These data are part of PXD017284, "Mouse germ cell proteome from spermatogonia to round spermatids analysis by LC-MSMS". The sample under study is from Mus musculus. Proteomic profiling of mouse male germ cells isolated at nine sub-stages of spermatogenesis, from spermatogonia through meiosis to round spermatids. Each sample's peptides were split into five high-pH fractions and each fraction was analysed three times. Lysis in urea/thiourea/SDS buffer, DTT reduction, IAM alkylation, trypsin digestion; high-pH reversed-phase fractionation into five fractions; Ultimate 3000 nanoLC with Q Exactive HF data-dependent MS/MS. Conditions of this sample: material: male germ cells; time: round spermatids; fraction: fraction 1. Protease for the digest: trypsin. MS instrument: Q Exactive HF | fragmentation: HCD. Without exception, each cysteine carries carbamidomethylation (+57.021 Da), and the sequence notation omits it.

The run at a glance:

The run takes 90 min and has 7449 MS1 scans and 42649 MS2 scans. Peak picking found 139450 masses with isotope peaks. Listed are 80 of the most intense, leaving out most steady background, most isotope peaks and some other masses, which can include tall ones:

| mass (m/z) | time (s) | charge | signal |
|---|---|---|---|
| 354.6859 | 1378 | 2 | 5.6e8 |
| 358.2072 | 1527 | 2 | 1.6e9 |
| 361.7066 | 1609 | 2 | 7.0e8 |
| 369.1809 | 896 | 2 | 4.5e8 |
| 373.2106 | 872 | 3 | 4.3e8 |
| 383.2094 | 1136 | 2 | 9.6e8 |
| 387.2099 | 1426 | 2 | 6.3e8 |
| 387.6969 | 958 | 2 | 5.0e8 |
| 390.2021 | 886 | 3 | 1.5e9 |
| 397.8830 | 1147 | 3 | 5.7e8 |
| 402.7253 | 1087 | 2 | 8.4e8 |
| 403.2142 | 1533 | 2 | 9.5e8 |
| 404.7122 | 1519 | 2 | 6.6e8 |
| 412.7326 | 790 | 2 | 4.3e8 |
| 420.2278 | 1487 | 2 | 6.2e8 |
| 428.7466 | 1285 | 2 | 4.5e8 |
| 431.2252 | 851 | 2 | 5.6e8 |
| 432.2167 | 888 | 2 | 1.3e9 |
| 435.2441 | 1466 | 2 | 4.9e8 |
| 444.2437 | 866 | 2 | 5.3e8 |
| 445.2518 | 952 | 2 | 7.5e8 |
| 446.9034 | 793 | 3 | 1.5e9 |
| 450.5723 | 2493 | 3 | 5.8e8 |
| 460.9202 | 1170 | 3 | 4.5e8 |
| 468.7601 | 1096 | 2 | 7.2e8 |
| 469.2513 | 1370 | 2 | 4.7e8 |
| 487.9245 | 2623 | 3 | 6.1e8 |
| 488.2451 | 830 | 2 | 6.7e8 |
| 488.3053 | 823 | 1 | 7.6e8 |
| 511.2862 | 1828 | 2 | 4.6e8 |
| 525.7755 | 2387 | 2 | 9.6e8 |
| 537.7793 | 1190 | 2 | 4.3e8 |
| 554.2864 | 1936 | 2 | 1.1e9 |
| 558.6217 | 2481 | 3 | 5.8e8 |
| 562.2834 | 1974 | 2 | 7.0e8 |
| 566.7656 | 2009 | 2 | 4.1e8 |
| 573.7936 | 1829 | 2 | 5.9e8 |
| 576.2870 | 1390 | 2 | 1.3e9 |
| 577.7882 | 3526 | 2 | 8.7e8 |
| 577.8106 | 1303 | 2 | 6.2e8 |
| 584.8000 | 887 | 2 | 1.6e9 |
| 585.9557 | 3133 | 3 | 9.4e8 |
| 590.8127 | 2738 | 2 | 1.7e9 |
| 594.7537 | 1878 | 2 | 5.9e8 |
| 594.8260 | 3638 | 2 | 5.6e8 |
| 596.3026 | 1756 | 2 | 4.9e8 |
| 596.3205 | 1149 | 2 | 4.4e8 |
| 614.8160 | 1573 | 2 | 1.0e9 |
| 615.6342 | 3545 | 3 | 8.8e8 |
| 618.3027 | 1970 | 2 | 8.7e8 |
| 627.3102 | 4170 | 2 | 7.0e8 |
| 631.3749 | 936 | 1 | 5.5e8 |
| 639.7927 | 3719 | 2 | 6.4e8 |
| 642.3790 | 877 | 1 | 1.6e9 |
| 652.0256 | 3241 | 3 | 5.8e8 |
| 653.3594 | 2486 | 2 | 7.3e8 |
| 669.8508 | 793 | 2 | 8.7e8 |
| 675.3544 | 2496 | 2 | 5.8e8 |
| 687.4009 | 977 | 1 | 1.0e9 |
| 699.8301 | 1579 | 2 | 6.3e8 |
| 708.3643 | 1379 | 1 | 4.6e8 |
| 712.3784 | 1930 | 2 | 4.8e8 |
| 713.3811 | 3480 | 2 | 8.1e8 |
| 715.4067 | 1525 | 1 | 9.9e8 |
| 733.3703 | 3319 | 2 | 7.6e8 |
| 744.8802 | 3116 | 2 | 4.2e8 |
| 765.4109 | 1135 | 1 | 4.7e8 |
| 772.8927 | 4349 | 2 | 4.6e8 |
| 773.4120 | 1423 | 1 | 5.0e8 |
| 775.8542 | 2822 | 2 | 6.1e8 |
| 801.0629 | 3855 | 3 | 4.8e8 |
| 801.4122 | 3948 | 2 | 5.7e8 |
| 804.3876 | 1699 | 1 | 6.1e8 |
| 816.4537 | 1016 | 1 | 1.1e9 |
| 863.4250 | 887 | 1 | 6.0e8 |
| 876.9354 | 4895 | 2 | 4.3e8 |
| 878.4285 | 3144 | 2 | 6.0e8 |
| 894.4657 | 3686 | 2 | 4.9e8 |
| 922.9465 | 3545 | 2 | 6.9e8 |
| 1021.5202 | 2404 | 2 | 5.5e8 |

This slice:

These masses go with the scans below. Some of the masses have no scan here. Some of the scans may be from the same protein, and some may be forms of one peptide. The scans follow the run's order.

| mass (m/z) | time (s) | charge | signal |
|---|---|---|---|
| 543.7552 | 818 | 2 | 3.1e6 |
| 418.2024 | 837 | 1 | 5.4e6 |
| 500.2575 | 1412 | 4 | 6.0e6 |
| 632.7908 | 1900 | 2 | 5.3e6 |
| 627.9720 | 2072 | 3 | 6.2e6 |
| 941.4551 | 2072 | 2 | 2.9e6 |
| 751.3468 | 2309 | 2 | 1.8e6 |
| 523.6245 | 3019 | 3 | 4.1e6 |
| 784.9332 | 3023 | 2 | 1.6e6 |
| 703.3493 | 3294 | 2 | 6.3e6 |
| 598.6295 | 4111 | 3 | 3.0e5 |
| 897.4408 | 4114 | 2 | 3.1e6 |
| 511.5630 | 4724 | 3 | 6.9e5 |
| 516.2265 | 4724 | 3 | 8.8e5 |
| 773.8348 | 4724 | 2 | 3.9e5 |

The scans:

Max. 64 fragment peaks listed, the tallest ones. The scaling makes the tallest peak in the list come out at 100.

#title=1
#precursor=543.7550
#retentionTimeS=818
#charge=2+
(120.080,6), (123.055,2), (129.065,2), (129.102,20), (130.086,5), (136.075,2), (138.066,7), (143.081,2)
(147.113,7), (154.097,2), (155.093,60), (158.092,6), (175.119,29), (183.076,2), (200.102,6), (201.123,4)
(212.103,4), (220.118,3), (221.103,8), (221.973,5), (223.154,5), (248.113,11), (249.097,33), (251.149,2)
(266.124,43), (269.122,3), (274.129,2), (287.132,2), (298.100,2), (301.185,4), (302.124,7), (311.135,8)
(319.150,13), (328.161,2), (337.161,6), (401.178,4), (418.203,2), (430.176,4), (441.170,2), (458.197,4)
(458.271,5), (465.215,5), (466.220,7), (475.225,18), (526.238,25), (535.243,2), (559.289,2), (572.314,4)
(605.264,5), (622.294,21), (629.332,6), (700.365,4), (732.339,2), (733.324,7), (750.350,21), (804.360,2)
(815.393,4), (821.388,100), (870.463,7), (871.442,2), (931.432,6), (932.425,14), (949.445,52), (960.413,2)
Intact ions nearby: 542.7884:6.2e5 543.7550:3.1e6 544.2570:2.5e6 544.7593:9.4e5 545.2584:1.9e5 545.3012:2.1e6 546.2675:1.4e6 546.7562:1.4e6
ID: HQAQFGNER, 0.99
Source protein: Testis expressed gene 16 (Tex16, F6Z198)
Matched peaks: 120.080 (F immonium); 158.092 (y1-NH3); 175.119 (y1); 200.102 (int QA); 248.113 (b2-H2O); 249.097 (b2-NH3); 266.124 (b2); 287.132 (y2-NH3); 319.150 (b3-H2O); 328.161 (int QAQ); 337.161 (b3); 401.178 (y3-NH3); 418.203 (y3); 458.197 (y4-NH3); 465.215 (b4); 466.220 (y8-H2O++); 475.225 (y4); 535.243 (precursor-NH3++); 605.264 (y5-NH3); 622.294 (y5); 732.339 (y6-H2O); 733.324 (y6-NH3); 750.350 (y6); 804.360 (y7-NH3); 821.388 (y7); 931.432 (y8-H2O); 932.425 (y8-NH3); 949.445 (y8)

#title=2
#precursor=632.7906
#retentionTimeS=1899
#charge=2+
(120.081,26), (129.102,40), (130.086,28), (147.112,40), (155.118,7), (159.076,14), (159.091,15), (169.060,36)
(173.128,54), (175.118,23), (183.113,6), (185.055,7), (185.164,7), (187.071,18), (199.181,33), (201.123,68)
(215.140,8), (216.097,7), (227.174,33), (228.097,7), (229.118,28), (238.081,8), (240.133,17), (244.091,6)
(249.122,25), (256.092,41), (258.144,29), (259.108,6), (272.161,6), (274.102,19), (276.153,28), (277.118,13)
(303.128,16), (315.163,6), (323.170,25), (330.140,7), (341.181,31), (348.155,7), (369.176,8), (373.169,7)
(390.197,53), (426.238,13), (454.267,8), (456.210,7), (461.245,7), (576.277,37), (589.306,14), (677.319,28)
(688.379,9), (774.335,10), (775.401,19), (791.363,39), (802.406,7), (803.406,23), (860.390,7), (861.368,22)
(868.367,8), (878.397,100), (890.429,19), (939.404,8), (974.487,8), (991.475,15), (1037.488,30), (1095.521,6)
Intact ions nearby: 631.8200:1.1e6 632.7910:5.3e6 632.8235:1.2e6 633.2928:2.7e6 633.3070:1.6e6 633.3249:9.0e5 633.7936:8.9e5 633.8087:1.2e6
ID: EGSLSNTWNEK, 0.99
Source protein: Protein lin-9 homolog (Lin9, Q8C735)
Matched peaks: 129.102 (y1-H2O); 130.086 (y1-NH3); 147.112 (y1); 159.076 (a2); 159.091 (W immonium); 169.060 (b2-H2O); 173.128 (int SL-CO); 183.113 (int SL-H2O); 187.071 (b2); 201.123 (int SL); 216.097 (int NT); 244.091 (int NE); 256.092 (b3-H2O); 258.144 (y2-H2O); 274.102 (b3); 276.153 (y2); 303.128 (int SNT); 315.163 (int LSN); 369.176 (b4-H2O); 373.169 (y3-NH3); 390.197 (y3); 456.210 (b5-H2O); 576.277 (y4); 677.319 (y5); 774.335 (y6-NH3); 791.363 (y6); 860.390 (y7-H2O); 861.368 (y7-NH3); 878.397 (y7); 991.475 (y8)

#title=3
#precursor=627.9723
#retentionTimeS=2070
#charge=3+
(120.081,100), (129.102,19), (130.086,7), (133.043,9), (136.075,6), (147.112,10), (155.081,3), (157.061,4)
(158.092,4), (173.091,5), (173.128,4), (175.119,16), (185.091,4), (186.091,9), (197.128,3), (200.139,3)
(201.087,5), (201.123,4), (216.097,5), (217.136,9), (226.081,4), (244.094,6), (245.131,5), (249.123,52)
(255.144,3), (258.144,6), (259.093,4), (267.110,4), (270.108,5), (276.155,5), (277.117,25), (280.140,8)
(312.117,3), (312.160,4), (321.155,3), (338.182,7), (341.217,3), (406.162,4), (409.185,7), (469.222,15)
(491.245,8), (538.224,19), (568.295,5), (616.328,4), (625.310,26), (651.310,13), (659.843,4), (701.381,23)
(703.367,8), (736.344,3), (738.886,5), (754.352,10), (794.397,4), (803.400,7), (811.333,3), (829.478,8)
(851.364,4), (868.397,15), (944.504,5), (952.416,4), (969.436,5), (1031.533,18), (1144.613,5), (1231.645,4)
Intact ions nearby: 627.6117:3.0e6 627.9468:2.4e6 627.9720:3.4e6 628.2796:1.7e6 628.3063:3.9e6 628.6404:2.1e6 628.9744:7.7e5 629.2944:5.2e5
ID: FEEASSSLSDKPLSQEK, 0.99
Source protein: Testis expressed gene 16 (Tex16, F6Z198)
Matched peaks: 120.081 (F immonium); 129.102 (y1-H2O); 130.086 (y1-NH3); 147.112 (y1); 173.091 (int EA-CO); 173.128 (int SL-CO); 201.087 (int EA); 201.123 (int SL); 216.097 (int SQ); 249.123 (a2); 258.144 (y2-H2O); 259.093 (int EE); 276.155 (y2); 277.117 (b2); 406.162 (b3); 491.245 (y4); 616.328 (y11++); 659.843 (y12++); 701.381 (y6); 703.367 (y13++); 738.886 (y14++); 794.397 (y15-H2O++); 803.400 (y15++); 829.478 (y7); 851.364 (b8); 868.397 (b16++); 944.504 (y8); 1031.533 (y9); 1144.613 (y10); 1231.645 (y11)

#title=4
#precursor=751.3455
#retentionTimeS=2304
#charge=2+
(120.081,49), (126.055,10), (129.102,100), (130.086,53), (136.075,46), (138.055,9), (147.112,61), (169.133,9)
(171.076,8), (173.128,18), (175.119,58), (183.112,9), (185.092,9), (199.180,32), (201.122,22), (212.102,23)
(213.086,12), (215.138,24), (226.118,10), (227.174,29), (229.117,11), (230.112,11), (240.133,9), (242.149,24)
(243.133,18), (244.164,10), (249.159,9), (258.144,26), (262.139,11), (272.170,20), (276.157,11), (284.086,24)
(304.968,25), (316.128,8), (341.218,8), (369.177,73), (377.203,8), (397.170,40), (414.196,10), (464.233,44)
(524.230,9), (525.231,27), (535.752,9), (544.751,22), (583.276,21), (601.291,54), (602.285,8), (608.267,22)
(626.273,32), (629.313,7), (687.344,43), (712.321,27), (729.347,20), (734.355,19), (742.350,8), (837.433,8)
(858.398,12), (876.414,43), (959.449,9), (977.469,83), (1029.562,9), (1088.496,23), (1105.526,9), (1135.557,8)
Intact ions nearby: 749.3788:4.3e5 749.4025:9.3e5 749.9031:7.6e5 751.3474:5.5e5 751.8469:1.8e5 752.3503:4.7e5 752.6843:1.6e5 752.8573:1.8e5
ID: [Gln->pyro-Glu]-QGDLQTFQHSTEK, 0.99
Source protein: Testis expressed gene 16 (Tex16, F6Z198)
Matched peaks: 120.081 (F immonium); 129.102 (y1-H2O); 130.086 (y1-NH3); 147.112 (y1); 201.122 (int DL-CO); 212.102 (int QT-H2O); 229.117 (int DL); 230.112 (int QT); 242.149 (int LQ); 258.144 (y2-H2O); 276.157 (y2); 284.086 (b3); 369.177 (a4); 377.203 (y3); 397.170 (b4); 414.196 (int GDLQ); 464.233 (y4); 525.231 (b5); 544.751 (y9-NH3++); 583.276 (y5-H2O); 601.291 (y5); 608.267 (b6-H2O); 626.273 (b6); 712.321 (y6-NH3); 729.347 (y6); 742.350 (precursor-H2O++); 858.398 (y7-H2O); 876.414 (y7); 959.449 (y8-H2O); 977.469 (y8); 1088.496 (y9-NH3); 1105.526 (y9)

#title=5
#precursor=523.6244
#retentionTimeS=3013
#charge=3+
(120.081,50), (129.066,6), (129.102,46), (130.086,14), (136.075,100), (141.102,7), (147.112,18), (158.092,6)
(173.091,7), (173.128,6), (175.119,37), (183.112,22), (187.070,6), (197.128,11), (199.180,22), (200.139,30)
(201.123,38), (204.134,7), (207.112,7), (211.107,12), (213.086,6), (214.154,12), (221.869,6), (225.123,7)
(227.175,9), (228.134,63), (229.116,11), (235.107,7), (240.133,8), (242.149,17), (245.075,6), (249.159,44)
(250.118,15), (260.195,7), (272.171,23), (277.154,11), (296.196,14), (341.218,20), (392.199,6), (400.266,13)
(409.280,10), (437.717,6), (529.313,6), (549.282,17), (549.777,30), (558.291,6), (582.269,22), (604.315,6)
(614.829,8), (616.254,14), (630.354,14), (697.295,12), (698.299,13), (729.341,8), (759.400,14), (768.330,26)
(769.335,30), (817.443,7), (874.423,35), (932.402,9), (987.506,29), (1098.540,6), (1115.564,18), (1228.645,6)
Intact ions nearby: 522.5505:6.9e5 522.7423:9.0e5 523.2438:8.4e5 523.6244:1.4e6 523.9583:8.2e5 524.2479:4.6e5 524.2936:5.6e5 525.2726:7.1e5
ID: INLIQIDETEKPR, 0.99
Source protein: Testis expressed gene 16 (Tex16, F6Z198)
Matched peaks: 158.092 (y1-NH3); 175.119 (y1); 200.139 (a2); 211.107 (b2-NH3); 228.134 (b2); 272.171 (y2); 341.218 (b3); 400.266 (y3); 437.717 (y7++); 529.313 (y4); 549.282 (y9-H2O++); 549.777 (y9-NH3++); 558.291 (y9++); 614.829 (y10++); 630.354 (y5); 759.400 (y6); 874.423 (y7); 987.506 (y8); 1098.540 (y9-NH3); 1115.564 (y9); 1228.645 (y10)

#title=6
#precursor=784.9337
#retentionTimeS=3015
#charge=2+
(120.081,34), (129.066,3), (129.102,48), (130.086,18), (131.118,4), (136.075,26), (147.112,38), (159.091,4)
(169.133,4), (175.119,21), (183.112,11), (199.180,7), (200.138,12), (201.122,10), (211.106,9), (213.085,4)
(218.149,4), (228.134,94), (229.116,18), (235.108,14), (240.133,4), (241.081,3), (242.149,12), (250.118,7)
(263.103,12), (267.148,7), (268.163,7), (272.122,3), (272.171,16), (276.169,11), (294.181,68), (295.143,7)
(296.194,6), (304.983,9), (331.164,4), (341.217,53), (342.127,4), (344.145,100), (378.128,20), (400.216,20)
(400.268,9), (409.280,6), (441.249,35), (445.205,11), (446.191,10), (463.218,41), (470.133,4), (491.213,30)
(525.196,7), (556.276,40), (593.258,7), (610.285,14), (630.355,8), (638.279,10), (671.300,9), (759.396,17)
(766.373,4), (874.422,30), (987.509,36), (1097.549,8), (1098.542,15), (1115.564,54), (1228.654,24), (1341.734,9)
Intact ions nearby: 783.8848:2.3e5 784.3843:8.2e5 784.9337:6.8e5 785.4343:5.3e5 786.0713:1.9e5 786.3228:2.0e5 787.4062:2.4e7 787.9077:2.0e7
Same neutral mass as scan 5, in a different charge state and at about the same time. Shared peaks include scan 5's y2, y3, y5, y6, y7, y8, y9 and y10.
ID: INLIQIDETEKPR, 0.99
Source protein: Testis expressed gene 16 (Tex16, F6Z198)
Matched peaks: 175.119 (y1); 200.138 (a2); 211.106 (b2-NH3); 228.134 (b2); 272.171 (y2); 341.217 (b3); 400.268 (y3); 630.355 (y5); 759.396 (y6); 874.422 (y7); 987.509 (y8); 1097.549 (y9-H2O); 1098.542 (y9-NH3); 1115.564 (y9); 1228.654 (y10); 1341.734 (y11)

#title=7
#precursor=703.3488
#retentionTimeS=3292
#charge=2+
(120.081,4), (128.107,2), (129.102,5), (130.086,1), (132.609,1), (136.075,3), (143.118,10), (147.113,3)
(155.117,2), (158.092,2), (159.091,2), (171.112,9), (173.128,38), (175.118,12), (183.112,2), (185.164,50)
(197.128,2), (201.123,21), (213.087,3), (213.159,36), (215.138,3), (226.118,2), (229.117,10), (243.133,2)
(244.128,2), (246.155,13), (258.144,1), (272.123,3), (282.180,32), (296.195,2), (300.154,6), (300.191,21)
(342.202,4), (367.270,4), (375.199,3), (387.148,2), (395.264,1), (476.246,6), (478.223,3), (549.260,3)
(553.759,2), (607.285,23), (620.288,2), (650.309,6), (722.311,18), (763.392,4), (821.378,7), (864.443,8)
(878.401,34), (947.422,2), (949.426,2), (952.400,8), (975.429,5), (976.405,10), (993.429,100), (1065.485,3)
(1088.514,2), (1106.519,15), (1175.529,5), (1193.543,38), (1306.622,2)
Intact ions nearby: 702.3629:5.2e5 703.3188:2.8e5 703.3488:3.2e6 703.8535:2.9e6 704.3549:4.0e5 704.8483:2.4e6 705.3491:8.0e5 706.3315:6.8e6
ID: VLSIN[Deamidated]GVDMTEAR, 0.99
Source protein: Protein scribble homolog (Scrib, Q80U72)
Matched peaks: 158.092 (y1-NH3); 173.128 (int LS-CO); 175.118 (y1); 183.112 (int LS-H2O); 185.164 (a2); 201.123 (int LS); 213.159 (b2); 229.117 (int IN[Deamidated]); 246.155 (y2); 272.123 (int N[Deamidated]GV); 282.180 (b3-H2O); 300.191 (b3); 375.199 (y3); 387.148 (int N[Deamidated]GVD); 395.264 (b4-H2O); 476.246 (y4); 553.759 (y10++); 607.285 (y5); 722.311 (y6); 821.378 (y7); 878.401 (y8); 976.405 (y9-NH3); 993.429 (y9); 1106.519 (y10); 1175.529 (y11-H2O); 1193.543 (y11); 1306.622 (y12)

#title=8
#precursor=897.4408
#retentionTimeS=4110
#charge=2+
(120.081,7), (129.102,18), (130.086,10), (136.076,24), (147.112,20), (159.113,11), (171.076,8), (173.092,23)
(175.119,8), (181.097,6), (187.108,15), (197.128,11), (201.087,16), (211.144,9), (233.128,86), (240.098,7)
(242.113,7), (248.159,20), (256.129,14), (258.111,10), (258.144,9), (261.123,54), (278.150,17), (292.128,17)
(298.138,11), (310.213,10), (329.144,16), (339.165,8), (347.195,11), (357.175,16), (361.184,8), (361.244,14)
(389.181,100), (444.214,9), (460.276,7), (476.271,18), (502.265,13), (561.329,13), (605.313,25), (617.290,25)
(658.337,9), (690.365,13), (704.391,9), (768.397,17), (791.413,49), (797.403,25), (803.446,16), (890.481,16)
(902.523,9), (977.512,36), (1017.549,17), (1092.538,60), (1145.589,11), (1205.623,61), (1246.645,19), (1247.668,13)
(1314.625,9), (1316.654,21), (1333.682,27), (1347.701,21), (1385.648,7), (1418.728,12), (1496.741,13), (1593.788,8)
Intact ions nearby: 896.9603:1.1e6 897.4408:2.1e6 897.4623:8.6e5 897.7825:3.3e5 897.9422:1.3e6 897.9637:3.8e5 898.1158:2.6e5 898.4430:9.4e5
ID: AEPYQLDSVSVEDLTK, 0.99
Source protein: Testis expressed gene 16 (Tex16, F6Z198)
Matched peaks: 129.102 (y1-H2O); 130.086 (y1-NH3); 136.076 (Y immonium); 147.112 (y1); 173.092 (a2); 201.087 (b2); 233.128 (int PY-CO); 248.159 (y2); 261.123 (int PY); 292.128 (int YQ); 298.138 (b3); 357.175 (int QLD); 361.244 (y3); 389.181 (int PYQ); 476.271 (y4); 502.265 (int PYQL); 605.313 (y5); 617.290 (int PYQLD); 658.337 (y12-H2O++); 791.413 (y7); 797.403 (y14++); 890.481 (y8); 977.512 (y9); 1092.538 (y10); 1205.623 (y11); 1316.654 (y12-NH3); 1333.682 (y12); 1496.741 (y13); 1593.788 (y14)
Looks chimeric with: VSSTATTQDVIETLAEK (2+, m/z 896.96): 187.108 (b2); 347.195 (y3); 460.276 (y4); 690.365 (y6); 803.446 (y7); 902.523 (y8); 1017.549 (y9); 1246.645 (y11); 1347.701 (y12); 1418.728 (y13)

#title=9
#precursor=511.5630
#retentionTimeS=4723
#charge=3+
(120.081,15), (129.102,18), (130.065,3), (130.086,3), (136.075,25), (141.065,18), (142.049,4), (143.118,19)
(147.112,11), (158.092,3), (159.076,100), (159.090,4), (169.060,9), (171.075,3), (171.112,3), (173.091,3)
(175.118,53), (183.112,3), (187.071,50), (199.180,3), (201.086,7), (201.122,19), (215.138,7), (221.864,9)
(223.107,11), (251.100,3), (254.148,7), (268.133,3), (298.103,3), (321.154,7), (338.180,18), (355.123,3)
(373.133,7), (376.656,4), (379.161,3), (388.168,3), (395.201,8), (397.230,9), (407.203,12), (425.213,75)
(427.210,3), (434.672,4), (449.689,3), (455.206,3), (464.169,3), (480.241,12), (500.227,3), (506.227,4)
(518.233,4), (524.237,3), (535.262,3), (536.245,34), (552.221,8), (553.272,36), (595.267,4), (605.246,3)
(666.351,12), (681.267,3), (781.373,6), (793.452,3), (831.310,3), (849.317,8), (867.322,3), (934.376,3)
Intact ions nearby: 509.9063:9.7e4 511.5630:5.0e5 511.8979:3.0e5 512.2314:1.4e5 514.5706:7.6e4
ID: DAEGILEDLQSYR and an aluminium ion in place of three protons (+23.958 Da), position not fixed by the fragments, 0.90
Source protein: CYFIP-related Rac1 interactor B (Cyrib, Q921M7)
Matched peaks: 136.075 (Y immonium); 143.118 (int GI-CO); 158.092 (y1-NH3); 159.076 (a2); 169.060 (b2-H2O); 171.112 (int GI); 173.091 (int AE-CO); 175.118 (y1); 187.071 (b2); 201.086 (int AE); 223.107 (int SY-CO); 251.100 (int SY); 268.133 (y4-H2O++); 298.103 (b3-H2O); 321.154 (y2-NH3); 338.180 (y2); 355.123 (b4-H2O); 373.133 (b4); 379.161 (int QSY); 407.203 (y3-H2O); 425.213 (y3); 524.237 (y8++); 535.262 (y4-H2O); 536.245 (y4-NH3); 553.272 (y4); 666.351 (y5); 781.373 (y6); 849.317 (b8-H2O); 867.322 (b8); 934.376 (y7)

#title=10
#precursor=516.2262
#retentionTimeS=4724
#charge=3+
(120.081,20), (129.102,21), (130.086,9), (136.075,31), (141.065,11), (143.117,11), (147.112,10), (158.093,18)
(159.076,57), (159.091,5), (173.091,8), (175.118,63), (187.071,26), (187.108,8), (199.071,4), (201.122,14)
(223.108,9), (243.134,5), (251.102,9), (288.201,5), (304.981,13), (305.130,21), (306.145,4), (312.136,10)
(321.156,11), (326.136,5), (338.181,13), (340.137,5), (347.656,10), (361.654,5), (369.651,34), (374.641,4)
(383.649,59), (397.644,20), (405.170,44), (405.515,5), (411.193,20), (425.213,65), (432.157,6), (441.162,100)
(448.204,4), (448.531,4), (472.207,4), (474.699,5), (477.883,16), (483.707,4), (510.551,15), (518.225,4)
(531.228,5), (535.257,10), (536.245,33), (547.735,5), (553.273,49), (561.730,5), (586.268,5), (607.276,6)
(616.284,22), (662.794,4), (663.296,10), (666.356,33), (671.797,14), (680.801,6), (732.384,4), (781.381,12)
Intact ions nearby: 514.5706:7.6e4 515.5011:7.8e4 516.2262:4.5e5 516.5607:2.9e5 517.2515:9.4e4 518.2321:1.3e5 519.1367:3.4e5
Relative to scan 9, the neutral mass is about 13.99 Da heavier. The peaks in common include that scan's b2, y1, y2, y3, y4, y5 and y6. Shifted by that mass, divided by the ion's charge: that scan's y8++ to 531.228.
ID: DAEGILEDLQSYR with a calcium ion in place of two protons (+37.947 Da) (unlocalised), 0.90
Source protein: CYFIP-related Rac1 interactor B (Cyrib, Q921M7)
Matched peaks: 136.075 (Y immonium); 158.093 (y1-NH3); 159.076 (a2); 175.118 (y1); 187.071 (b2); 223.108 (int SY-CO); 251.102 (int SY); 321.156 (y2-NH3); 338.181 (y2); 411.193 (y10+++); 425.213 (y3); 477.883 (y12+++); 510.551 (precursor-NH3+++); 531.228 (y8++); 535.257 (y4-H2O); 536.245 (y4-NH3); 553.273 (y4); 607.276 (y10-H2O++); 616.284 (y10++); 666.356 (y5); 671.797 (y11-H2O++); 680.801 (y11++); 781.381 (y6)

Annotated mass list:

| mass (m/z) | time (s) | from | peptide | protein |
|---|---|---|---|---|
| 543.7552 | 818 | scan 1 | HQAQFGNER | Tex16 |
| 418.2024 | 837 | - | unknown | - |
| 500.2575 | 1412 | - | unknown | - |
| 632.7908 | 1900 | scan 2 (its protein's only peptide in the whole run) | EGSLSNTWNEK | Lin9 (rests on one peptide) |
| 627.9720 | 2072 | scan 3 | FEEASSSLSDKPLSQEK | Tex16 |
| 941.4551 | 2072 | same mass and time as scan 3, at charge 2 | FEEASSSLSDKPLSQEK | Tex16 |
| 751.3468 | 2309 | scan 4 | [Gln->pyro-Glu]-QGDLQTFQHSTEK | Tex16 |
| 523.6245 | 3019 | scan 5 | INLIQIDETEKPR | Tex16 |
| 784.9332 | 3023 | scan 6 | INLIQIDETEKPR | Tex16 |
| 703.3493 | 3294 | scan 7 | VLSIN[Deamidated]GVDMTEAR | Scrib |
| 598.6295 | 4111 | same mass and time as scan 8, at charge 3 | AEPYQLDSVSVEDLTK | Tex16 |
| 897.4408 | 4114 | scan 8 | AEPYQLDSVSVEDLTK | Tex16 |
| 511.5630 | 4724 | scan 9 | DAEGILEDLQSYR with an aluminium ion in place of three protons (+23.958 Da) (unlocalised) | Cyrib |
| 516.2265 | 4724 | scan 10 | DAEGILEDLQSYR plus a calcium ion in place of two protons (+37.947 Da), site not determined | Cyrib |
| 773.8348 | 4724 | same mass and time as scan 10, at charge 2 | DAEGILEDLQSYR with a calcium ion in place of two protons (+37.947 Da) (unlocalised) | Cyrib |

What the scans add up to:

- Scans 1, 3, 4, 5, 6 and 8: 5 peptides of Testis expressed gene 16 (Tex16, F6Z198). These scans cover residues 220-235, 334-346, 485-497, 507-515 and 626-642 of its 1435 residues.